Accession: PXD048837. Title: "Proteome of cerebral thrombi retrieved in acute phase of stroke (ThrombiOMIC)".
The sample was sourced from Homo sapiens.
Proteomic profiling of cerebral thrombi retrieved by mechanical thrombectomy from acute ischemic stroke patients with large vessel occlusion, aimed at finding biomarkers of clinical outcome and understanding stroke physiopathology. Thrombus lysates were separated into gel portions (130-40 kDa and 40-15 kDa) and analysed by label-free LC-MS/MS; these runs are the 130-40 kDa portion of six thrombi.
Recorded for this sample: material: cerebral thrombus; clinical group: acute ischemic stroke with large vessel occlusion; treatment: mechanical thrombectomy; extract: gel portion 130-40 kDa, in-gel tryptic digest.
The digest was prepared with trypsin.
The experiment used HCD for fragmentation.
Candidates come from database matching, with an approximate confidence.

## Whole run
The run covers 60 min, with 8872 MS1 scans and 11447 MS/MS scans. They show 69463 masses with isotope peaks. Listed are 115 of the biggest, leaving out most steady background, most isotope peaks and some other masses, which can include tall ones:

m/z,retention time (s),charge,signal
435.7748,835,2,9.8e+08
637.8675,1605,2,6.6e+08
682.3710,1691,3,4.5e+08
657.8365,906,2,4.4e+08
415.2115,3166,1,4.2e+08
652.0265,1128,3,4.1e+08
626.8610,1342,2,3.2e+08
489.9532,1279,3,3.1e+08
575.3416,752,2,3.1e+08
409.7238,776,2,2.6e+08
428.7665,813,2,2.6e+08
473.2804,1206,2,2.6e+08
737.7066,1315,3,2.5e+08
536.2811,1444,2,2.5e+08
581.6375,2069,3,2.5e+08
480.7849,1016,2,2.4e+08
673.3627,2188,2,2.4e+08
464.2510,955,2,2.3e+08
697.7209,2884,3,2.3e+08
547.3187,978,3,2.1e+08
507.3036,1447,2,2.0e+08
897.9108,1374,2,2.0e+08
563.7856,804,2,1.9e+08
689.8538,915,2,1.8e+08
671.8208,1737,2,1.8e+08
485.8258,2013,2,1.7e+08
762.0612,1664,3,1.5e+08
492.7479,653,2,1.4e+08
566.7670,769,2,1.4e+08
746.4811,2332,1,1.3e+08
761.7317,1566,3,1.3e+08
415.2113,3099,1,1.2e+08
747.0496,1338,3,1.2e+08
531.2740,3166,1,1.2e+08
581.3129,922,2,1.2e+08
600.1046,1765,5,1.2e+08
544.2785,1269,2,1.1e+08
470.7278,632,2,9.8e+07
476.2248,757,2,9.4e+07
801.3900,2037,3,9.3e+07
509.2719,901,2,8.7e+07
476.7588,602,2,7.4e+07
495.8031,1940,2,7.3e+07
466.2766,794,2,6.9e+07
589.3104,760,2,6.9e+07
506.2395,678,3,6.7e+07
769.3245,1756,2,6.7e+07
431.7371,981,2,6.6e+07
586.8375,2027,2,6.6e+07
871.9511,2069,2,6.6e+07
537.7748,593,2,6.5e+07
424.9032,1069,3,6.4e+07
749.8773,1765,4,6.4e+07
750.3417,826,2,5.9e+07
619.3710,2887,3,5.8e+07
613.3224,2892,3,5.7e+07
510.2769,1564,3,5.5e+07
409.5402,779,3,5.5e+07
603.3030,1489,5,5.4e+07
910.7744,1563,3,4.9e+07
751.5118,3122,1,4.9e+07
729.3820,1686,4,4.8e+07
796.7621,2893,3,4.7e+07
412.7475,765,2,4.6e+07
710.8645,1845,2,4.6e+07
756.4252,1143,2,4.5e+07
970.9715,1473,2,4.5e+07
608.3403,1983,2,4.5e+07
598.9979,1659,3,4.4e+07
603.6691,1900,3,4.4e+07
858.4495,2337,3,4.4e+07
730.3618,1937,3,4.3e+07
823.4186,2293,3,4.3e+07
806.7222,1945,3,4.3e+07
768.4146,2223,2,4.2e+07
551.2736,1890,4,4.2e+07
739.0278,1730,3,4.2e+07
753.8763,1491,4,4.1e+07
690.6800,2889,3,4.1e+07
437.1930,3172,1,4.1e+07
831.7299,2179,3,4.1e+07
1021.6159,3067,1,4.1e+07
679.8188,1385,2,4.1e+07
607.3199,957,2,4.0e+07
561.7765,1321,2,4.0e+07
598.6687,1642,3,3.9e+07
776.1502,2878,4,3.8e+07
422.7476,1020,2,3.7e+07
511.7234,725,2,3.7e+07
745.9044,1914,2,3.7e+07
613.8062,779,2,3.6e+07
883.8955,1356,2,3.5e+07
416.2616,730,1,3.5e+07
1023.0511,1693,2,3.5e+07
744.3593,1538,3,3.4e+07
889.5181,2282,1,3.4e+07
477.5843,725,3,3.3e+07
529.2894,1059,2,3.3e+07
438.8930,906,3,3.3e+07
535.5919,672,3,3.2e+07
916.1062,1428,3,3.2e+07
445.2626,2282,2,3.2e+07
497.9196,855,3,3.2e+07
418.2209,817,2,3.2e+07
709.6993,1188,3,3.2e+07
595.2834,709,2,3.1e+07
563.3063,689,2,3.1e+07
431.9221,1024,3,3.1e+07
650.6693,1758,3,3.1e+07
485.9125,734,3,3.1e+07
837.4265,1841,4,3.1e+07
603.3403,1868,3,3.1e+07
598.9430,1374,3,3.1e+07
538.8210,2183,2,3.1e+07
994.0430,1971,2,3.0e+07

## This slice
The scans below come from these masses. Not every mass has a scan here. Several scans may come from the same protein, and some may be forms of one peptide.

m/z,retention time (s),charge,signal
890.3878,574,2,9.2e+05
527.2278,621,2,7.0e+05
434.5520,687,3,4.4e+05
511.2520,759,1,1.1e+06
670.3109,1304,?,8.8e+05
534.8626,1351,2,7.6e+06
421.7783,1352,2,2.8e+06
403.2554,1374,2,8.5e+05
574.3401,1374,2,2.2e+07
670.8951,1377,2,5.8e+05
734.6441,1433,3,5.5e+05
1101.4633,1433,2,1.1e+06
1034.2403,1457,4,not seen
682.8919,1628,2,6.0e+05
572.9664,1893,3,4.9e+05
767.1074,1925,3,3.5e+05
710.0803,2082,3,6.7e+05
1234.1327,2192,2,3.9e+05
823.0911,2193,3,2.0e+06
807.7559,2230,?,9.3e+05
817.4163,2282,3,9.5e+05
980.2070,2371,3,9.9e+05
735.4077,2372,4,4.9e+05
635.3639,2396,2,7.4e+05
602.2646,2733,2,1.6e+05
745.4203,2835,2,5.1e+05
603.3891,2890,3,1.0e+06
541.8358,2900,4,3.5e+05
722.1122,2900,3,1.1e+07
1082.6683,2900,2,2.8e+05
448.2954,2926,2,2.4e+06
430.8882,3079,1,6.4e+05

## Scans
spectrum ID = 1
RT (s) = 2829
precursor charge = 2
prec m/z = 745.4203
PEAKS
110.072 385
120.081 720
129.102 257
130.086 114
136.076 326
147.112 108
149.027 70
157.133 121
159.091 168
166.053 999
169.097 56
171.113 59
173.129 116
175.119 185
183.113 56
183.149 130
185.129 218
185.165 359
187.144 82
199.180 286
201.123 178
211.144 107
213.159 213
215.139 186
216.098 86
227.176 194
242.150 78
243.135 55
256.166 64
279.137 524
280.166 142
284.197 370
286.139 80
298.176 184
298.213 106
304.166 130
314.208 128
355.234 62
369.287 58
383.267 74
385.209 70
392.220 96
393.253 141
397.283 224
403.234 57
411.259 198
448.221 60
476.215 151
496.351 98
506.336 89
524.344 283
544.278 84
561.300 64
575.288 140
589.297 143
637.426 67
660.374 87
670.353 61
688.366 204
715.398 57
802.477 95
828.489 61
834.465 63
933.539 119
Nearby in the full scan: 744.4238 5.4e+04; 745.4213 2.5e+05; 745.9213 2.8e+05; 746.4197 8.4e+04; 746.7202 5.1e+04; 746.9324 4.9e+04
Suggested sequence: VIGDFGVPISILIM(+15.99)
How sure: 99%
Source protein: Band 3 anion transport protein (SLC4A1, P02730)
Identified fragments: 166.053 [y_1 +M(+15.99)], 279.137 [y_2 +I], 392.220 [y_3 +L], 802.477 [y_7], 213.159 [b_2 +VI], 385.209 [b_4 +GD], 589.297 [b_6 +FG], 688.366 [b_7 +V], 215.139 [y_2-CH4SO], 670.353 [b_7-H2O], 185.165 [a_2], 561.300 [a_6], 660.374 [a_7], 280.166 [int PIS-H2O], 286.139 [int IGD], 298.176 [int PIS], 304.166 [int FGV], 314.208 [int ISI], 411.259 [int PISI], 524.344 [int PISIL], 637.426 [int PISILI], 120.081 [F immonium]

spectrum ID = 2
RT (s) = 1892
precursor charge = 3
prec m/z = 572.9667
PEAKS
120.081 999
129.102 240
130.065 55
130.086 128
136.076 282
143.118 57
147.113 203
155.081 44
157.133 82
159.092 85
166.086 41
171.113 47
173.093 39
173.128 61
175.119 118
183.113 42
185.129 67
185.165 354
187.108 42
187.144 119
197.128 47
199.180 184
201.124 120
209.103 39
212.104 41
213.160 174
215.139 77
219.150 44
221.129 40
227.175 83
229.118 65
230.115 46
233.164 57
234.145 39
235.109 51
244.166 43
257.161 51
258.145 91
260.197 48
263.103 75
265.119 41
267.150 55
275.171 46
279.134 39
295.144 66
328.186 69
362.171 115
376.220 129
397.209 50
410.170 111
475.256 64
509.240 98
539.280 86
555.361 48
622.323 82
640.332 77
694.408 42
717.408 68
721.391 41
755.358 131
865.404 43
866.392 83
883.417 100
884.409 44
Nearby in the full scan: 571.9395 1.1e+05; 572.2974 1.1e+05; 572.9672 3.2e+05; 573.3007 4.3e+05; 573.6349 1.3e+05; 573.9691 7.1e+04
Suggested sequence: VLVDFFIQDTYTQK
How sure: 99%
Source protein: Band 3 anion transport protein (SLC4A1, P02730)
Identified fragments: 147.113 [y_1 +K], 275.171 [y_2 +Q], 376.220 [y_3 +T], 539.280 [y_4 +Y], 640.332 [y_5 +T], 755.358 [y_6 +D], 883.417 [y_7 +Q], 213.160 [b_2 +VL], 721.391 [b_6], 129.102 [y_1-H2O], 130.086 [y_1-NH3], 257.161 [y_2-H2O], 258.145 [y_2-NH3], 622.323 [y_5-H2O], 865.404 [y_7-H2O], 866.392 [y_7-NH3], 185.165 [a_2], 212.104 [int TQ-H2O], 230.115 [int TQ], 235.109 [int DF-CO], 263.103 [int DF], 265.119 [int TY], 267.150 [int FF-CO], 295.144 [int FF], 328.186 [int LVD], 362.171 [int VDF], 410.170 [int DFF], 475.256 [int LVDF], 509.240 [int VDFF], 120.081 [F immonium], 136.076 [Y immonium]

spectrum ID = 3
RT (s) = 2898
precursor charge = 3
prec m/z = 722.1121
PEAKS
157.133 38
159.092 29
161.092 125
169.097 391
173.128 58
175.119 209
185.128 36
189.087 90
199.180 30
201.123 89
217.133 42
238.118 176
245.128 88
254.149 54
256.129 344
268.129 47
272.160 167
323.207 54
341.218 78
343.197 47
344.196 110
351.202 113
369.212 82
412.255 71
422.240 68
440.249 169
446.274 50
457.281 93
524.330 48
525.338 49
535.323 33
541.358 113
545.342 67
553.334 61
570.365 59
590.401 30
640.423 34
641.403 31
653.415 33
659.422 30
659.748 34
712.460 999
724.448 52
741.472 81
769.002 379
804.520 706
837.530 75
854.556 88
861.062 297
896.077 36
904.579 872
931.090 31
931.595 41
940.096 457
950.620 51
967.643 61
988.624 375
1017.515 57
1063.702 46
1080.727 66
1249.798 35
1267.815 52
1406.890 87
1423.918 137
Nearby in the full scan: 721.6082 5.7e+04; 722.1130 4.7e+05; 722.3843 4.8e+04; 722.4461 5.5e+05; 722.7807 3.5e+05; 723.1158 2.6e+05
Suggested sequence: STPASLALPFVLILTVPLRR
How sure: 99%
Source protein: Band 3 anion transport protein (SLC4A1, P02730)
Identified fragments: 175.119 [y_1 +R], 541.358 [y_4 +PLR], 640.423 [y_5 +V], 741.472 [y_6 +T], 854.556 [y_7 +L], 967.643 [y_8 +I], 1080.727 [y_9 +L], 590.401 [y_10^2 +V], 1423.918 [y_12 +PF], 712.460 [y_12^2], 769.002 [y_13^2 +L], 804.520 [y_14^2 +A], 861.062 [y_15^2 +L], 904.579 [y_16^2 +S], 940.096 [y_17^2 +A], 988.624 [y_18^2 +P], 659.422 [y_18^3], 189.087 [b_2 +ST], 524.330 [y_4-NH3], 724.448 [y_6-NH3], 837.530 [y_7-NH3], 950.620 [y_8-NH3], 1063.702 [y_9-NH3], 1406.890 [y_12-NH3], 931.090 [y_17-H2O^2], 268.129 [b_3-H2O], 161.092 [a_2], 157.133 [int LA-CO], 169.097 [int PA], 173.128 [int SL-CO], 185.128 [int LA], 201.123 [int SL], 217.133 [int PF-CO], 238.118 [int PAS-H2O], 245.128 [int PF], 254.149 [int ASL-H2O], 256.129 [int PAS], 272.160 [int ASL], 343.197 [int ASLA], 344.196 [int PFV], 369.212 [int PASL], 440.249 [int PASLA], 457.281 [int LPFV], 553.334 [int PASLAL], 570.365 [int PFVLI], 931.595 [y_17-H2O^2 13C]

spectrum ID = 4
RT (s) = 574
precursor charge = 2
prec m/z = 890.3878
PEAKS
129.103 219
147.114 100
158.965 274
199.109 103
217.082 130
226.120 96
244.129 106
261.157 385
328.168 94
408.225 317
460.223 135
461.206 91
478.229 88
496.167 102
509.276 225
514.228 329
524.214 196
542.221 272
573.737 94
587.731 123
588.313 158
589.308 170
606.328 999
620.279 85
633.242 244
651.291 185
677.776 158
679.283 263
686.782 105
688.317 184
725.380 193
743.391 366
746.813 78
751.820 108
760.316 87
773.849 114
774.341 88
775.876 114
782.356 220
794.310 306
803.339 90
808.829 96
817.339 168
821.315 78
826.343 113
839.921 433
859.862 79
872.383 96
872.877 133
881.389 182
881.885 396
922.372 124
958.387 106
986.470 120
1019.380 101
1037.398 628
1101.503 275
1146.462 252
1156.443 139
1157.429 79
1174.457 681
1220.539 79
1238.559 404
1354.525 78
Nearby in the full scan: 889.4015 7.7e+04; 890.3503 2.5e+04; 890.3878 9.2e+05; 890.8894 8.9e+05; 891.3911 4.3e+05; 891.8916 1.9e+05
Suggested sequence: TDTSHHDQDHPTFNK
How sure: 99%
Source protein: Alpha-1-antitrypsin (SERPINA1, P01009)
Identified fragments: 147.114 [y_1 +K], 261.157 [y_2 +N], 408.225 [y_3 +F], 509.276 [y_4 +T], 606.328 [y_5 +P], 743.391 [y_6 +H], 986.470 [y_8 +QD], 1101.503 [y_9 +D], 1238.559 [y_10 +H], 688.317 [y_11^2 +H], 782.356 [y_13^2 +TS], 217.082 [b_2 +TD], 542.221 [b_5 +TSH], 679.283 [b_6 +H], 794.310 [b_7 +D], 922.372 [b_8 +Q], 1037.398 [b_9 +D], 1174.457 [b_10 +H], 587.731 [b_10^2], 686.782 [b_12^2 +PT], 760.316 [b_13^2 +F], 817.339 [b_14^2 +N], 129.103 [y_1-H2O], 244.129 [y_2-NH3], 588.313 [y_5-H2O], 589.308 [y_5-NH3], 725.380 [y_6-H2O], 1220.539 [y_10-H2O], 773.849 [y_13-NH3^2], 524.214 [b_5-H2O], 1019.380 [b_9-H2O], 1156.443 [b_10-H2O], 1157.429 [b_10-NH3], 677.776 [b_12-H2O^2], 808.829 [b_14-NH3^2], 514.228 [a_5], 651.291 [a_6], 1146.462 [a_10], 881.389 [precursor-H2O^2], 881.885 [precursor-NH3^2], 199.109 [int PT], 460.223 [int PTFN]

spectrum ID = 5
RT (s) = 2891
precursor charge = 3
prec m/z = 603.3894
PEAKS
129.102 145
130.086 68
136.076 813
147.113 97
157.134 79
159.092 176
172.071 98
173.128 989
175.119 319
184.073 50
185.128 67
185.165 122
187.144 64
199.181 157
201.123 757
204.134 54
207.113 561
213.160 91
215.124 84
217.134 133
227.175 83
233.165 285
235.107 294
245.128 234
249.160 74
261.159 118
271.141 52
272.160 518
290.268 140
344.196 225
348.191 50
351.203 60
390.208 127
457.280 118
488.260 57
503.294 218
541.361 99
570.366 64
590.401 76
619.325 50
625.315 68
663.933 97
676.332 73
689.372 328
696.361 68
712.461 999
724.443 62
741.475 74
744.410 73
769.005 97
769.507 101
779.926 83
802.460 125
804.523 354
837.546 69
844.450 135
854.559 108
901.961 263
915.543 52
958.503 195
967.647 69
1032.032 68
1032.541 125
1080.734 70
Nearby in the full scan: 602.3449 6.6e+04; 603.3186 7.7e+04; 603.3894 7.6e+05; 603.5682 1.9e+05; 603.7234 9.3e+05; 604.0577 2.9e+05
Against scan 3, the neutral mass is about 356.17 Da lighter. Recurring here: scan 3's y_6, y_7, y_8, y_9, y_10^2, y_12^2, y_13^2 and y_14^2.
Suggested sequence: SLALPFVLILTVPLRR
How sure: 99%
Source protein: Band 3 anion transport protein (SLC4A1, P02730)
Identified fragments: 175.119 [y_1 +R], 541.361 [y_4 +PLR], 741.475 [y_6 +TV], 854.559 [y_7 +L], 967.647 [y_8 +I], 1080.734 [y_9 +L], 590.401 [y_10^2 +V], 663.933 [y_11^2 +F], 712.461 [y_12^2 +P], 769.005 [y_13^2 +L], 804.523 [y_14^2 +A], 201.123 [b_2 +SL], 272.160 [b_3 +A], 724.443 [y_6-NH3], 173.128 [a_2], 157.134 [int LA-CO], 185.128 [int LA], 185.165 [int VL-CO], 199.181 [int LI-CO], 213.160 [int VL], 217.134 [int PF-CO], 227.175 [int LI], 245.128 [int PF], 344.196 [int PFV], 457.280 [int LPFV], 570.366 [int PFVLI], 769.507 [y_13^2 13C]

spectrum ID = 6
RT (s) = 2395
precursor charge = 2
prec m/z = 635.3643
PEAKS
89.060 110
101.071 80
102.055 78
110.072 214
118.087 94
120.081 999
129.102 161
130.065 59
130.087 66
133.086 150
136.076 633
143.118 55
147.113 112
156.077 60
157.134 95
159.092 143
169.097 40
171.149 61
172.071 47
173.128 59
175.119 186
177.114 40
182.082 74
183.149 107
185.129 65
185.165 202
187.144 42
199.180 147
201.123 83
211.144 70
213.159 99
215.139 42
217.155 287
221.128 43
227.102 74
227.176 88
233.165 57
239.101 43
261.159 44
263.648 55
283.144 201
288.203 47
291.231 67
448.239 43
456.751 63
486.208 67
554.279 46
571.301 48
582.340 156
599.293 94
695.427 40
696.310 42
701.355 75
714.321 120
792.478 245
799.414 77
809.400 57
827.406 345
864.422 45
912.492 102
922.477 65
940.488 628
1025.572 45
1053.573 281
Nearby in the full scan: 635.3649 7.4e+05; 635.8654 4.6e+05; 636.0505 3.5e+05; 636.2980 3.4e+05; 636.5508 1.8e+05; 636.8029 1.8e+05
Suggested sequence: GSGFHLDLLLVV
How sure: 99%
Source protein: Band 3 anion transport protein (SLC4A1, P02730)
Identified fragments: 118.087 [y_1 +V], 217.155 [y_2 +V], 486.208 [b_5], 599.293 [b_6 +L], 714.321 [b_7 +D], 827.406 [b_8 +L], 940.488 [b_9 +L], 1053.573 [b_10 +L], 696.310 [b_7-H2O], 809.400 [b_8-H2O], 922.477 [b_9-H2O], 571.301 [a_6], 799.414 [a_8], 912.492 [a_9], 1025.572 [a_10], 185.165 [int LV-CO], 199.180 [int LL-CO], 213.159 [int LV], 227.176 [int LL], 110.072 [H immonium], 120.081 [F immonium]

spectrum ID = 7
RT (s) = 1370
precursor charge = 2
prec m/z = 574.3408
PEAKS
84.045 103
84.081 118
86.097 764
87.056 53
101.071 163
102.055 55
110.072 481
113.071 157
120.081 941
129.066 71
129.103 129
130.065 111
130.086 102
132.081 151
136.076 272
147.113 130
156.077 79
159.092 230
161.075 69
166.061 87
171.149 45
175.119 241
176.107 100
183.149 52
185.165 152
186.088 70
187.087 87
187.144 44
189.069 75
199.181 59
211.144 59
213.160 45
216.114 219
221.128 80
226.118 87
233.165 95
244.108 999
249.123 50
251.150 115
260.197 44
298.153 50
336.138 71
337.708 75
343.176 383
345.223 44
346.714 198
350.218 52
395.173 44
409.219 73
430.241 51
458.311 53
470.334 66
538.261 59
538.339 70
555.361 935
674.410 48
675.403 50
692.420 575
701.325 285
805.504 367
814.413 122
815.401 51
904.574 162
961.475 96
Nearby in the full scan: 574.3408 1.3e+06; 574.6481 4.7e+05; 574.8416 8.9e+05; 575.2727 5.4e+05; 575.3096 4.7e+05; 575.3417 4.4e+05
Suggested sequence: GWVIHPLGLR
How sure: 99%
Source protein: Band 3 anion transport protein (SLC4A1, P02730)
Identified fragments: 175.119 [y_1 +R], 345.223 [y_3 +GL], 458.311 [y_4 +L], 555.361 [y_5 +P], 692.420 [y_6 +H], 346.714 [y_6^2], 805.504 [y_7 +I], 904.574 [y_8 +V], 244.108 [b_2 +GW], 343.176 [b_3 +V], 538.339 [y_5-NH3], 216.114 [a_2], 183.149 [int PL-CO], 185.165 [int VI-CO], 211.144 [int PL], 213.160 [int VI], 251.150 [int IH], 350.218 [int VIH], 86.097 [L/I immonium], 110.072 [H immonium], 159.092 [W immonium]

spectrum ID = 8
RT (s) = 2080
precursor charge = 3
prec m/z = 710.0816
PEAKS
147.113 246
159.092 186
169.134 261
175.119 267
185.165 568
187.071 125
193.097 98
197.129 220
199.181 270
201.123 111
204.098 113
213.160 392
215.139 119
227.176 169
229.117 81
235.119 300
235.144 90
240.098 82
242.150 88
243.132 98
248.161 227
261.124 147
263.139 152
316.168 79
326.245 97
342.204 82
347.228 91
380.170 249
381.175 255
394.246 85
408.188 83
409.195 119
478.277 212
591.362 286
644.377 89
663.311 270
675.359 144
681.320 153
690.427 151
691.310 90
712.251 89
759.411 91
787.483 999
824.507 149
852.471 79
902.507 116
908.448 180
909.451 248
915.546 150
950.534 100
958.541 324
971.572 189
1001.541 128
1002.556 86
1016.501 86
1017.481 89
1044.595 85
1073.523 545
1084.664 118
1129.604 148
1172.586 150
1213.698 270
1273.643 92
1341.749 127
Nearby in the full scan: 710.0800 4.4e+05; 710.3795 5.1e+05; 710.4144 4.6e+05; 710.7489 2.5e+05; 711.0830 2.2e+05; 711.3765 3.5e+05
Suggested sequence: LVLVGRADFLEQPVLGFVR
How sure: 99%
Source protein: Band 3 anion transport protein (SLC4A1, P02730)
Identified fragments: 175.119 [y_1 +R], 478.277 [y_4 +GFV], 591.362 [y_5 +L], 690.427 [y_6 +V], 787.483 [y_7 +P], 394.246 [y_7^2], 915.546 [y_8 +Q], 1044.595 [y_9 +E], 852.471 [y_15^2], 958.541 [y_17^2 +LV], 213.160 [b_2 +LV], 326.245 [b_3 +L], 824.507 [b_8], 971.572 [b_9 +F], 1084.664 [b_10 +L], 1213.698 [b_11 +E], 1341.749 [b_12 +Q], 185.165 [a_2]

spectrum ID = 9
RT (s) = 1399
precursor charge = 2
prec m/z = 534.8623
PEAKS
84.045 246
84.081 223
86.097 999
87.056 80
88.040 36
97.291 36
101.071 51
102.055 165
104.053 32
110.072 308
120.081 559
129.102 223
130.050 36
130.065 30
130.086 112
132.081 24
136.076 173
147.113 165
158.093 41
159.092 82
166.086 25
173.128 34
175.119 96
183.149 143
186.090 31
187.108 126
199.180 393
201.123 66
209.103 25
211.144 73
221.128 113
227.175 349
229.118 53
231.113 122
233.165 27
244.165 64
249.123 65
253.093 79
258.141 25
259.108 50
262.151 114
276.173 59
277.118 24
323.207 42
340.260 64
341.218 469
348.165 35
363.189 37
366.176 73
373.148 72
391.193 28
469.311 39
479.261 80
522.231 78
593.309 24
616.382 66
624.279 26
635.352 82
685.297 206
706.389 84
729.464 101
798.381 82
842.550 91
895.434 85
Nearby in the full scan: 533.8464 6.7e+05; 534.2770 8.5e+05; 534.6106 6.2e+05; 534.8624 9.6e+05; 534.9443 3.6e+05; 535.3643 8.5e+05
Suggested sequence: ILLLFKPPK
How sure: 99%
Source protein: Band 3 anion transport protein (SLC4A1, P02730)
Identified fragments: 147.113 [y_1 +K], 244.165 [y_2 +P], 341.218 [y_3 +P], 469.311 [y_4 +K], 616.382 [y_5 +F], 729.464 [y_6 +L], 842.550 [y_7 +L], 227.175 [b_2 +IL], 340.260 [b_3 +L], 129.102 [y_1-H2O], 130.086 [y_1-NH3], 323.207 [y_3-H2O], 199.180 [a_2], 84.081 [K-NH3 immonium], 86.097 [L/I immonium], 120.081 [F immonium]
Further peaks fit a co-eluting peptide: HDLLVGAPLYMESR [z=3] - 175.119 [y_1], 253.093 [b_2], 262.151 [y_2], 366.176 [b_3], 391.193 [y_3], 479.261 [b_4], 522.231 [y_4], 635.352 [b_6], 685.297 [y_5], 706.389 [b_7], 798.381 [y_6], 895.434 [y_7]

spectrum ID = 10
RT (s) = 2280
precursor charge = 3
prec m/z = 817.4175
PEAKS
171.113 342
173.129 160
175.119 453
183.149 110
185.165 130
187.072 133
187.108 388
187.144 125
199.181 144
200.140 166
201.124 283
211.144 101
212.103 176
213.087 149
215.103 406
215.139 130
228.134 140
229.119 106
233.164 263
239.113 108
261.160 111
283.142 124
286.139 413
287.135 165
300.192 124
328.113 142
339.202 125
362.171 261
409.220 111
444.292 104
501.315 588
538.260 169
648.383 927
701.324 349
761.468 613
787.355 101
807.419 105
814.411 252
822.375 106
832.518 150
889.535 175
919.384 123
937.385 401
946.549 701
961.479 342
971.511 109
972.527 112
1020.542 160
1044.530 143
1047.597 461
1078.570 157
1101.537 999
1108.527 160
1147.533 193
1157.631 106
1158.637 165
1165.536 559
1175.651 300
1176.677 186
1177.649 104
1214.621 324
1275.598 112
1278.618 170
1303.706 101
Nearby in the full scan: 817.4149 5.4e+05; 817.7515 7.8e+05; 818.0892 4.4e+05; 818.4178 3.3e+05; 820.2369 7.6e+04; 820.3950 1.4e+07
Suggested sequence: GLDLN(-17.03)GGPDDPLQQTGQLFGGLVR
How sure: 65%
Source protein: Band 3 anion transport protein (SLC4A1, P02730), if the peptide is right
Identified fragments: 175.119 [y_1 +R], 444.292 [y_4 +GLV], 501.315 [y_5 +G], 648.383 [y_6 +F], 761.468 [y_7 +L], 889.535 [y_8 +Q], 946.549 [y_9 +G], 1047.597 [y_10 +T], 1175.651 [y_11 +Q], 1303.706 [y_12 +Q], 171.113 [b_2 +GL], 286.139 [b_3 +D], 822.375 [b_9], 937.385 [b_10 +D], 1147.533 [b_12 +PL], 1275.598 [b_13 +Q], 1157.631 [y_11-H2O], 1158.637 [y_11-NH3], 919.384 [b_10-H2O], 183.149 [int PL-CO], 201.124 [int LD-CO], 211.144 [int PL], 212.103 [int GGP], 213.087 [int PD], 228.134 [int GGL], 229.119 [int LD], 233.164 [int LF-CO], 261.160 [int LF], 287.135 [int QTG], 328.113 [int PDD], 339.202 [int PLQ]

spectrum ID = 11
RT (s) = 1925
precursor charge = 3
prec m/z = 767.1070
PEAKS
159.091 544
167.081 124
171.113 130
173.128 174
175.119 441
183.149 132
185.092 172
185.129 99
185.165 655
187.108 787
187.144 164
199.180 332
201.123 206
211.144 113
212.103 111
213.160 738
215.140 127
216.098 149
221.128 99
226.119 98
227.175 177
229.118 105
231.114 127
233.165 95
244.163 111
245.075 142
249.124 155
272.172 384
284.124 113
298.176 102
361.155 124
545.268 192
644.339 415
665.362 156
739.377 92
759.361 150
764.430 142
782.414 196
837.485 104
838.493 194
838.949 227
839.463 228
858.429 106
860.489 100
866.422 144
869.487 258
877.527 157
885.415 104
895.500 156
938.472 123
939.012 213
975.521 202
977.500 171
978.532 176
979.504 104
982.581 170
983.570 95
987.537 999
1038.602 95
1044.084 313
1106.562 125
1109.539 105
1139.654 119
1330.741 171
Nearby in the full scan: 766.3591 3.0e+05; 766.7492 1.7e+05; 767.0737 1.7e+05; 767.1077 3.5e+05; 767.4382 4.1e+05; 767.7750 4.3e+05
Suggested sequence: LVLPSLISSRIYVVDVGSEPR
How sure: 99%
Source protein: Methanethiol oxidase (SELENBP1, Q13228)
Identified fragments: 175.119 [y_1 +R], 272.172 [y_2 +P], 545.268 [y_5 +GSE], 644.339 [y_6 +V], 759.361 [y_7 +D], 858.429 [y_8 +V], 782.414 [y_14^2], 838.949 [y_15^2 +I], 895.500 [y_16^2 +L], 939.012 [y_17^2 +S], 987.537 [y_18^2 +P], 1044.084 [y_19^2 +L], 213.160 [b_2 +LV], 978.532 [y_18-H2O^2], 185.165 [a_2], 167.081 [int PS-H2O], 173.128 [int SL-CO], 183.149 [int LP-CO], 185.092 [int PS], 199.180 [int LI-CO], 201.123 [int SL], 211.144 [int LP], 227.175 [int LI], 298.176 [int LPS]

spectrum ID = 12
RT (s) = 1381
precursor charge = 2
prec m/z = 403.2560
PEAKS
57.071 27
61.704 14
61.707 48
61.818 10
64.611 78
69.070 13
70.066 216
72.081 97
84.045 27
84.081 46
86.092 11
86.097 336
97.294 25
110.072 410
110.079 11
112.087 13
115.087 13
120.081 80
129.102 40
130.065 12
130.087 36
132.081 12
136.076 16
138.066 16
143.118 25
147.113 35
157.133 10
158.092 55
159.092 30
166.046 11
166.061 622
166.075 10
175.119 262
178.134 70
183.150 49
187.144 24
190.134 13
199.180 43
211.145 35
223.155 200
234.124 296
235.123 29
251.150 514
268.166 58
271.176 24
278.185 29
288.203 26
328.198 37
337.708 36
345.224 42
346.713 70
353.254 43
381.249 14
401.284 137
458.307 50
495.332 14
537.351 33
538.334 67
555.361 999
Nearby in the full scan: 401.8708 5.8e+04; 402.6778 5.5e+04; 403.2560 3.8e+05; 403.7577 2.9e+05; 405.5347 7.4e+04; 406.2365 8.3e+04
Against scan 7, the neutral mass is about 342.17 Da lighter. The two peak together, so the shorter may have broken off the longer in the ion source. The peaks in common include that scan's y_1, y_3, y_4, y_5 and y_6^2.
Suggested sequence: IHPLGLR
How sure: 99%
Source protein: Band 3 anion transport protein (SLC4A1, P02730)
Identified fragments: 175.119 [y_1 +R], 288.203 [y_2 +L], 345.224 [y_3 +G], 458.307 [y_4 +L], 555.361 [y_5 +P], 278.185 [y_5^2], 346.713 [y_6^2 +H], 251.150 [b_2 +IH], 158.092 [y_1-NH3], 271.176 [y_2-NH3], 328.198 [y_3-NH3], 538.334 [y_5-NH3], 223.155 [a_2], 183.150 [int PL-CO], 211.145 [int PL], 268.166 [int PLG], 381.249 [int PLGL], 70.066 [P immonium], 86.097 [L/I immonium], 110.072 [H immonium], 112.087 [R-NH3 immonium]

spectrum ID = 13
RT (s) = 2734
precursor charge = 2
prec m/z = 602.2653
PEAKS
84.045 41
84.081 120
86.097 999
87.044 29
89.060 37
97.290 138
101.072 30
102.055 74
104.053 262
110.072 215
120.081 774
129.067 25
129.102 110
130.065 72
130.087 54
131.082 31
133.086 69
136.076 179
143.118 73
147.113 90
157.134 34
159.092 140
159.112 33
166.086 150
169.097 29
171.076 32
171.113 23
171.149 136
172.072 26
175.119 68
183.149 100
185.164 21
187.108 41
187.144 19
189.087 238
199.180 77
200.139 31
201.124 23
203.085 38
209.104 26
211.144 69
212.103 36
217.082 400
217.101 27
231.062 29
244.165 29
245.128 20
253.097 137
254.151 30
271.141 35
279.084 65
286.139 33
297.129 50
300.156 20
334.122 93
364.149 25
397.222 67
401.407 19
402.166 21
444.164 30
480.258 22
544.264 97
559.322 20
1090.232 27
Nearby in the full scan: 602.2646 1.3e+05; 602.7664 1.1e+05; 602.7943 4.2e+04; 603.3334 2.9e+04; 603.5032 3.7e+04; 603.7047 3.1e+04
Suggested sequence: SEFPIWM(+15.99)MF
How sure: 30%
Source protein: Band 3 anion transport protein (SLC4A1, P02730), if the peptide is right
Identified fragments: 166.086 [y_1 +F], 297.129 [y_2 +M], 444.164 [y_3 +M(+15.99)], 217.082 [b_2 +SE], 364.149 [b_3 +F], 189.087 [a_2], 183.149 [int PI-CO], 211.144 [int PI], 245.128 [int FP], 279.084 [int M(+15.99)M], 334.122 [int WM(+15.99)], 397.222 [int PIW], 84.045 [E-H2O immonium], 86.097 [L/I immonium], 102.055 [E immonium], 104.053 [M immonium], 120.081 [F immonium], 159.092 [W immonium]

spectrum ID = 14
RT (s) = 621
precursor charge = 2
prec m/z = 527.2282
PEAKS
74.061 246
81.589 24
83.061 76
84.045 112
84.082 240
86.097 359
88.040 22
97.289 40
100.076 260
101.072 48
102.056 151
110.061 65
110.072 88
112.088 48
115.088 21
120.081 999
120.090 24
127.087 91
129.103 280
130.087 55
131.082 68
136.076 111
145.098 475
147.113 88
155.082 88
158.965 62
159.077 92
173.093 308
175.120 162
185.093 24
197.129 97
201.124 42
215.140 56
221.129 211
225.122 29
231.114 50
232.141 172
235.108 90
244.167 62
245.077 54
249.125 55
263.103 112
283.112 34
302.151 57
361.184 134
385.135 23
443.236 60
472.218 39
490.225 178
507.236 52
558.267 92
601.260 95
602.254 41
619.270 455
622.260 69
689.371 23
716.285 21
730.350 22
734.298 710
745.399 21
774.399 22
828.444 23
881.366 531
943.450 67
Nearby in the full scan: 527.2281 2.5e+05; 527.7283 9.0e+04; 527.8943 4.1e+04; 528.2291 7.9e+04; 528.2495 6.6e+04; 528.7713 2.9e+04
Suggested sequence: ATFDEEEGR
How sure: 99%
Source protein: Band 3 anion transport protein (SLC4A1, P02730)
Identified fragments: 175.120 [y_1 +R], 232.141 [y_2 +G], 361.184 [y_3 +E], 490.225 [y_4 +E], 619.270 [y_5 +E], 734.298 [y_6 +D], 881.366 [y_7 +F], 173.093 [b_2 +AT], 472.218 [y_4-H2O], 601.260 [y_5-H2O], 716.285 [y_6-H2O], 155.082 [b_2-H2O], 302.151 [b_3-H2O], 145.098 [a_2], 221.129 [int TF-CO], 231.114 [int TF-H2O], 235.108 [int FD-CO], 245.077 [int DE], 249.125 [int TF], 263.103 [int FD], 74.061 [T immonium], 84.045 [E-H2O immonium], 88.040 [D immonium], 102.056 [E immonium], 112.088 [R-NH3 immonium], 120.081 [F immonium]

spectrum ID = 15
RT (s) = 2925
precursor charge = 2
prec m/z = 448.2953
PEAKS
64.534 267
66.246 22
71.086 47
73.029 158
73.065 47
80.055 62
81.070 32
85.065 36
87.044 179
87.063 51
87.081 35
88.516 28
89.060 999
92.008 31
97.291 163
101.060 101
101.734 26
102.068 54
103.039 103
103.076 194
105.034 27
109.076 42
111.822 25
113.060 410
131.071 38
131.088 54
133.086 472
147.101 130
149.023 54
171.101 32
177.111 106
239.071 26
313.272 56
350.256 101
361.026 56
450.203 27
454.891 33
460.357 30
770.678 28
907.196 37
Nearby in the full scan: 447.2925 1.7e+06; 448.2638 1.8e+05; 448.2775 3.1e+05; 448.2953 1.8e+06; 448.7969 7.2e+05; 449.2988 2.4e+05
Suggested sequence: unassigned

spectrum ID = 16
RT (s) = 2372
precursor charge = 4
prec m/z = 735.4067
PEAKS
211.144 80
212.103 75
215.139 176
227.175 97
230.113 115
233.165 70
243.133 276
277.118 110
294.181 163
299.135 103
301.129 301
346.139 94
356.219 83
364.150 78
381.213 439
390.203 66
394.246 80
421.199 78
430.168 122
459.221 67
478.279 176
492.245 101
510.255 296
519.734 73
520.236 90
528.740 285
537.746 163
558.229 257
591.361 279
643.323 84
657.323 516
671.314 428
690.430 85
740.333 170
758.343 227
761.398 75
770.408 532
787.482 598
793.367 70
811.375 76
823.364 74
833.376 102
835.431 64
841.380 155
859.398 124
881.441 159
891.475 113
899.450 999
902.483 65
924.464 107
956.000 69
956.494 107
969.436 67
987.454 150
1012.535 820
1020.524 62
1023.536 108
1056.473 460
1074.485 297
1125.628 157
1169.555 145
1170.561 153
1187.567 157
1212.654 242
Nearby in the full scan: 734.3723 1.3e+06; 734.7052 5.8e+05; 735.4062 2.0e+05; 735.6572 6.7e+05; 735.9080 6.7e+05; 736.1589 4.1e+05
Relative to scan 8, the neutral mass is about 810.37 Da heavier. Shared peaks include that scan's y_4, y_5, y_6, y_7 and y_7^2. Shifted by that mass: that scan's b_2 to 1023.536 (b_10 here).
Suggested sequence: IPPDSEATLVLVGRADFLEQPVLGFVR
How sure: 90%
Source protein: Band 3 anion transport protein (SLC4A1, P02730)
Identified fragments: 478.279 [y_4], 591.361 [y_5 +L], 690.430 [y_6 +V], 787.482 [y_7 +P], 394.246 [y_7^2], 211.144 [b_2 +IP], 510.255 [b_5 +PDS], 811.375 [b_8 +EAT], 924.464 [b_9 +L], 1023.536 [b_10 +V], 891.475 [b_17^2], 1012.535 [b_19^2 +LE], 492.245 [b_5-H2O], 793.367 [b_8-H2O], 390.203 [int FLE]

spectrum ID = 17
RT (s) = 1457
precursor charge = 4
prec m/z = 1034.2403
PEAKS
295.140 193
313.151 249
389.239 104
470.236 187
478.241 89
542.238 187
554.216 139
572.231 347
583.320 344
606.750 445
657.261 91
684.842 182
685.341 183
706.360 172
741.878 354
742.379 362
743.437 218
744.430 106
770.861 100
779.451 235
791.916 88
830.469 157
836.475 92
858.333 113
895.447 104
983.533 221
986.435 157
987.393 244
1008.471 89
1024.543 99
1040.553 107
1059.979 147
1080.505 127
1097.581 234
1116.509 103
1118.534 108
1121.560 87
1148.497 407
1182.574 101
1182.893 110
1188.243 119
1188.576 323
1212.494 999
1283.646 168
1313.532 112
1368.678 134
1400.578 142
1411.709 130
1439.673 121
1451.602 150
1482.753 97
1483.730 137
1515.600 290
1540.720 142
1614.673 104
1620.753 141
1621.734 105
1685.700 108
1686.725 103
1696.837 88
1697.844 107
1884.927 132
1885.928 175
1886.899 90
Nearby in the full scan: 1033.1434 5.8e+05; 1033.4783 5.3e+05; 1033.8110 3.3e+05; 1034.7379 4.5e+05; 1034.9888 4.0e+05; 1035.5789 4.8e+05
Suggested sequence: SGDPSQPLLPQHSSLETQLFC(+71.04)EQGDGGTEGHSPSGILEK
How sure: 90%
Source protein: Band 3 anion transport protein (SLC4A1, P02730)
Identified fragments: 389.239 [y_3 +LEK], 743.437 [y_7], 830.469 [y_8 +S], 1024.543 [y_10 +GH], 1368.678 [y_14], 684.842 [y_14^2], 1483.730 [y_15 +D], 1540.720 [y_16 +G], 770.861 [y_16^2], 986.435 [y_19^2 +C(+71.04)EQ], 1059.979 [y_20^2 +F], 1116.509 [y_21^2 +L], 1080.505 [y_30^3], 1188.243 [y_33^3 +PLL], 572.231 [b_6], 895.447 [b_9 +PLL], 554.216 [b_6-H2O], 1884.927 [b_18-H2O], 1885.928 [b_18-NH3], 295.140 [int PSQ-H2O], 313.151 [int PSQ], 685.341 [y_14^2 13C], 1188.576 [y_33^3 13C]

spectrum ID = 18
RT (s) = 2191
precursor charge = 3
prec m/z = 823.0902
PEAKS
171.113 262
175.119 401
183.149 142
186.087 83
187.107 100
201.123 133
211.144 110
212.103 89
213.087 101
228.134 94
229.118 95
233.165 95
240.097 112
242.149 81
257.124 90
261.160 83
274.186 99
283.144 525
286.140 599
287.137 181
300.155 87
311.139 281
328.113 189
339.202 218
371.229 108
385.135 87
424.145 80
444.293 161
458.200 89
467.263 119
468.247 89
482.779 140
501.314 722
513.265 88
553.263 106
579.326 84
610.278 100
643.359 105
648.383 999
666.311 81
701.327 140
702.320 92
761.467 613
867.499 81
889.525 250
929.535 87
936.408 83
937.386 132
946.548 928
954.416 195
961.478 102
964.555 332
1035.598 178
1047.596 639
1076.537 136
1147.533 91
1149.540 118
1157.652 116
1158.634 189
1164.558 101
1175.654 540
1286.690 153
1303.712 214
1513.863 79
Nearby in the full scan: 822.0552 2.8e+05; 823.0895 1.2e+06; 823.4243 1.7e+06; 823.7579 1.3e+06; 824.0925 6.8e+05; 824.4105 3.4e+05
Suggested sequence: GLDLNGGPDDPLQQTGQLFGGLVR
How sure: 99%
Source protein: Band 3 anion transport protein (SLC4A1, P02730)
Identified fragments: 175.119 [y_1 +R], 274.186 [y_2 +V], 444.293 [y_4 +GL], 501.314 [y_5 +G], 648.383 [y_6 +F], 761.467 [y_7 +L], 889.525 [y_8 +Q], 946.548 [y_9 +G], 1047.596 [y_10 +T], 1175.654 [y_11 +Q], 1303.712 [y_12 +Q], 1513.863 [y_14 +PL], 171.113 [b_2 +GL], 286.140 [b_3 +D], 513.265 [b_5 +LN], 954.416 [b_10], 1164.558 [b_12 +PL], 1157.652 [y_11-H2O], 1158.634 [y_11-NH3], 579.326 [y_11-H2O^2], 1286.690 [y_12-NH3], 643.359 [y_12-H2O^2], 553.263 [b_6-NH3], 610.278 [b_7-NH3], 936.408 [b_10-H2O], 937.386 [b_10-NH3], 1147.533 [b_12-NH3], 183.149 [int PL-CO], 186.087 [int GQ], 201.123 [int LD-CO], 211.144 [int PL], 212.103 [int GGP], 213.087 [int PD], 228.134 [int LN], 229.118 [int LD], 233.165 [int LF-CO], 242.149 [int LQ], 257.124 [int QQ], 261.160 [int LF], 287.137 [int QTG], 328.113 [int PDD], 339.202 [int PLQ], 385.135 [int GPDD], 467.263 [int PLQQ], 666.311 [int PDDPLQ]

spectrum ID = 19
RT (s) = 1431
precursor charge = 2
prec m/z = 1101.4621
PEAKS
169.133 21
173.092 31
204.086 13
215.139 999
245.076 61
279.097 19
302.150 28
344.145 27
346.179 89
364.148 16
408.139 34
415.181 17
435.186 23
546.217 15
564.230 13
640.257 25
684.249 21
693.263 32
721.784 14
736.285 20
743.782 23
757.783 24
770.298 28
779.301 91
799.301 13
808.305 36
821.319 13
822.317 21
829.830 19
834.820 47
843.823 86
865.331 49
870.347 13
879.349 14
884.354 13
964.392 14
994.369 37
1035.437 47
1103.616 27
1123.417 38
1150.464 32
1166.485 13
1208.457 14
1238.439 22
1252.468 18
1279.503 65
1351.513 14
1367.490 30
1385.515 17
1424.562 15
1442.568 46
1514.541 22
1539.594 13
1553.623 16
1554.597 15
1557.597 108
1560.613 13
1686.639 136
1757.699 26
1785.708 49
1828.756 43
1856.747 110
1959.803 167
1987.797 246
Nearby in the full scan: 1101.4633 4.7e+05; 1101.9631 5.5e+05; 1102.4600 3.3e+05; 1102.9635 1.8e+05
Suggested sequence: ATFDEEEGRDEYDEVAMPV
How sure: 99%
Source protein: Band 3 anion transport protein (SLC4A1, P02730)
Identified fragments: 215.139 [y_2 +PV], 346.179 [y_3 +M], 173.092 [b_2 +AT], 435.186 [b_4 +FD], 564.230 [b_5 +E], 822.317 [b_7 +EE], 1035.437 [b_9 +GR], 1150.464 [b_10 +D], 1279.503 [b_11 +E], 640.257 [b_11^2], 1442.568 [b_12 +Y], 721.784 [b_12^2], 1557.597 [b_13 +D], 779.301 [b_13^2], 1686.639 [b_14 +E], 843.823 [b_14^2], 1785.708 [b_15 +V], 1856.747 [b_16 +A], 1987.797 [b_17 +M], 302.150 [b_3-H2O], 546.217 [b_5-H2O], 1424.562 [b_12-H2O], 1539.594 [b_13-H2O], 770.298 [b_13-H2O^2], 834.820 [b_14-H2O^2], 884.354 [b_15-H2O^2], 1828.756 [a_16], 245.076 [int DE], 279.097 [int YD], 344.145 [int DEV], 364.148 [int TFD], 408.139 [int DEY], 415.181 [int DEVA]

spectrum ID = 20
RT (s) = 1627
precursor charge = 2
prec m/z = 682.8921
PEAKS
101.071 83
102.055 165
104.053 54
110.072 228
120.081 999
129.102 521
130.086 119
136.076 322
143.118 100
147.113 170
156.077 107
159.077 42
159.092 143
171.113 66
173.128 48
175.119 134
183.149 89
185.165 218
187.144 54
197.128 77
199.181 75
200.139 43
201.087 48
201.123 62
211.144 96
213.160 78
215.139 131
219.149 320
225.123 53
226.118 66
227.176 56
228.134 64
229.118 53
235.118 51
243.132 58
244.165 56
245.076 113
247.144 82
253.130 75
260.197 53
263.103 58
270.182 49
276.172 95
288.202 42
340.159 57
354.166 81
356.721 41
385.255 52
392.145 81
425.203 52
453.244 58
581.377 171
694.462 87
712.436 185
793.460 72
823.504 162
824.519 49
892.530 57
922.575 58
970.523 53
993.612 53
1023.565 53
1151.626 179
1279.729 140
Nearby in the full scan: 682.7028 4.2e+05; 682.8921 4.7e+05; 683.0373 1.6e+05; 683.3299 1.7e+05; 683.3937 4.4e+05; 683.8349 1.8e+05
Suggested sequence: ELEAVELPVPIR
How sure: 99%
Source protein: Band 3 anion transport protein (SLC4A1, P02730)
Identified fragments: 175.119 [y_1 +R], 288.202 [y_2 +I], 385.255 [y_3 +P], 581.377 [y_5 +PV], 694.462 [y_6 +L], 823.504 [y_7 +E], 922.575 [y_8 +V], 993.612 [y_9 +A], 243.132 [b_2 +EL], 225.123 [b_2-H2O], 354.166 [b_3-H2O], 425.203 [b_4-H2O], 102.055 [a_1], 215.139 [a_2]

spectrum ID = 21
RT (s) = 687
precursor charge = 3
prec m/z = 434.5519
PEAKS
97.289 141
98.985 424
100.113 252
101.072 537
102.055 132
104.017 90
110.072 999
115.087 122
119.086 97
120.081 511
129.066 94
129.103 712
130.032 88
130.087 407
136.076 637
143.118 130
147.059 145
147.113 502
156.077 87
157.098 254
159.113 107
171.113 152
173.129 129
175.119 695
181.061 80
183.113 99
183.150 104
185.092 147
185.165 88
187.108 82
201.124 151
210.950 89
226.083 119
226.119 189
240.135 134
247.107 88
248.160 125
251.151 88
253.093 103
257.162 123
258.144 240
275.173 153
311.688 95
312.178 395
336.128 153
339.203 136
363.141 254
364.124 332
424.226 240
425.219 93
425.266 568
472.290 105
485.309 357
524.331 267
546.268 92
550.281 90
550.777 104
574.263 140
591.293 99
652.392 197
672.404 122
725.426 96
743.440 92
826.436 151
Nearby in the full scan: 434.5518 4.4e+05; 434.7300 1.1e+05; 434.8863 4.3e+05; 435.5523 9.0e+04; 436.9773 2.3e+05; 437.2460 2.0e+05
Suggested sequence: SPQYC(+71.04)QVIHR
How sure: 99%
Source protein: Methanethiol oxidase (SELENBP1, Q13228)
Identified fragments: 175.119 [y_1 +R], 312.178 [y_2 +H], 425.266 [y_3 +I], 524.331 [y_4 +V], 652.392 [y_5 +Q], 826.436 [y_6 +C(+71.04)], 185.092 [b_2 +SP], 157.098 [a_2], 101.072 [Q immonium], 110.072 [H immonium], 136.076 [Y immonium]

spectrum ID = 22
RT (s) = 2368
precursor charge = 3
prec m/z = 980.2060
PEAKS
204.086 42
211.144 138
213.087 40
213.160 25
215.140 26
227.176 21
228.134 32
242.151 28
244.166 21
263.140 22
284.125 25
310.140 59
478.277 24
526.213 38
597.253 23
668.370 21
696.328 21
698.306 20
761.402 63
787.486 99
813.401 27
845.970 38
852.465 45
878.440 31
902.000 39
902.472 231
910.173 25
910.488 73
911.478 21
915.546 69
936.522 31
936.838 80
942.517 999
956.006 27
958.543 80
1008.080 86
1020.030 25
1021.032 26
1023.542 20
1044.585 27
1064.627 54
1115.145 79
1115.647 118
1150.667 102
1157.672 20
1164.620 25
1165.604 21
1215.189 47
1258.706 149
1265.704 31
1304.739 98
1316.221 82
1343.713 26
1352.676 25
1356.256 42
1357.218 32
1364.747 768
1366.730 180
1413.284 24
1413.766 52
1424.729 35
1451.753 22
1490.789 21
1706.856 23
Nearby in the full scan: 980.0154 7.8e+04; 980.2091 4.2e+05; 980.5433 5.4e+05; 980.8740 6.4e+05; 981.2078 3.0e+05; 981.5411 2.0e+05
The same neutral mass as scan 16, in a different charge state and at about the same time. The peaks in common include that scan's b_2, b_10, y_4 and y_7.
Suggested sequence: IPPDSEATLVLVGRADFLEQPVLGFVR
How sure: 99%
Source protein: Band 3 anion transport protein (SLC4A1, P02730)
Identified fragments: 478.277 [y_4], 787.486 [y_7 +PVL], 915.546 [y_8 +Q], 1044.585 [y_9 +E], 1157.672 [y_10 +L], 1304.739 [y_11 +F], 1490.789 [y_13 +AD], 852.465 [y_15^2 +GR], 902.000 [y_16^2 +V], 958.543 [y_17^2 +L], 1008.080 [y_18^2 +V], 1064.627 [y_19^2 +L], 1115.145 [y_20^2 +T], 1150.667 [y_21^2 +A], 1215.189 [y_22^2 +E], 1258.706 [y_23^2 +S], 1316.221 [y_24^2 +D], 1364.747 [y_25^2 +P], 1413.284 [y_26^2 +P], 942.517 [y_26^3], 211.144 [b_2 +IP], 1023.542 [b_10], 213.087 [int PD], 213.160 [int LV], 215.140 [int TL], 310.140 [int PPD], 526.213 [int PPDSE], 597.253 [int PPDSEA], 1115.647 [y_20^2 13C]

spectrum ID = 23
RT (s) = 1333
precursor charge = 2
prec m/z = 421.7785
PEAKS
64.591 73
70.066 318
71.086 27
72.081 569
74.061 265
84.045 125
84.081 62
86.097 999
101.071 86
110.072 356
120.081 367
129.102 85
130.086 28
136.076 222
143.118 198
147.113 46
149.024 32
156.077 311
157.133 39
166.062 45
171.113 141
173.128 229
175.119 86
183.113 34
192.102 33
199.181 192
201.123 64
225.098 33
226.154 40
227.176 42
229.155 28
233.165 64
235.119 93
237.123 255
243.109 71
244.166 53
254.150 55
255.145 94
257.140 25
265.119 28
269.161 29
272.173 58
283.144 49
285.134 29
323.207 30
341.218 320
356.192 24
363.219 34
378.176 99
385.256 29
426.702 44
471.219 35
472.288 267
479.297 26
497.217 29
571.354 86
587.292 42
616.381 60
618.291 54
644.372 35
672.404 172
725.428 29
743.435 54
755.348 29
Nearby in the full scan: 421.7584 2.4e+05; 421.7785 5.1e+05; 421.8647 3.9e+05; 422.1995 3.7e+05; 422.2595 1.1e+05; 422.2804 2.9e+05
Suggested sequence: unidentified

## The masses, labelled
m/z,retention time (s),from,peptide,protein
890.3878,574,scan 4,TDTSHHDQDHPTFNK,SERPINA1
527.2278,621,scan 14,ATFDEEEGR,SLC4A1
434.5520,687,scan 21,SPQYC(+71.04)QVIHR,SELENBP1
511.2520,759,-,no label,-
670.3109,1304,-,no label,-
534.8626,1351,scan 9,ILLLFKPPK,SLC4A1
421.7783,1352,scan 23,no label,-
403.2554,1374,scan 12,IHPLGLR,SLC4A1
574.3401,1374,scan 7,GWVIHPLGLR,SLC4A1
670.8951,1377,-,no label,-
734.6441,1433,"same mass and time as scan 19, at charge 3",ATFDEEEGRDEYDEVAMPV,SLC4A1
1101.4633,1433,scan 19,ATFDEEEGRDEYDEVAMPV,SLC4A1
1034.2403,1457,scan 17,SGDPSQPLLPQHSSLETQLFC(+71.04)EQGDGGTEGHSPSGILEK,SLC4A1
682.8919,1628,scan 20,ELEAVELPVPIR,SLC4A1
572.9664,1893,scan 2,VLVDFFIQDTYTQK,SLC4A1
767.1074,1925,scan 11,LVLPSLISSRIYVVDVGSEPR,SELENBP1
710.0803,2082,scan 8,LVLVGRADFLEQPVLGFVR,SLC4A1
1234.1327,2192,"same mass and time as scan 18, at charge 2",GLDLNGGPDDPLQQTGQLFGGLVR,SLC4A1
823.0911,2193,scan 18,GLDLNGGPDDPLQQTGQLFGGLVR,SLC4A1
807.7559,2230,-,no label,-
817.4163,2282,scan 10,GLDLN(-17.03)GGPDDPLQQTGQLFGGLVR (uncertain),"SLC4A1, if the peptide is right"
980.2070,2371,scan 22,IPPDSEATLVLVGRADFLEQPVLGFVR,SLC4A1
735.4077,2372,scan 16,IPPDSEATLVLVGRADFLEQPVLGFVR,SLC4A1
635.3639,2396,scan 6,GSGFHLDLLLVV,SLC4A1
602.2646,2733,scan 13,SEFPIWM(+15.99)MF (only a guess),"SLC4A1, if the peptide is right"
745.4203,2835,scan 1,VIGDFGVPISILIM(+15.99),SLC4A1
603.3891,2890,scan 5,SLALPFVLILTVPLRR,SLC4A1
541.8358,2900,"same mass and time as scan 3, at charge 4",STPASLALPFVLILTVPLRR,SLC4A1
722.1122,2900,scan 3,STPASLALPFVLILTVPLRR,SLC4A1
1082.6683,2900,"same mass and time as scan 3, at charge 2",STPASLALPFVLILTVPLRR,SLC4A1
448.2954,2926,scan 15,no label,-
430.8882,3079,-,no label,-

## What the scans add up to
- Scans 1, 2, 3, 5, 6, 7, 8, 9, 12, 14, 16, 17, 18, 19, 20 and 22: 15 peptides of Band 3 anion transport protein (SLC4A1, P02730). These scans cover residues 181-246, 252-263, 361-384, 604-631, 647-656, 699-710, 809-817, 852-871 and 893-911 of its 911 residues. Scans 10 and 13 may belong here too.
- Scans 11 and 21: 2 peptides of Methanethiol oxidase (SELENBP1, Q13228). These scans cover residues 53-62 and 94-114 of its 472 residues.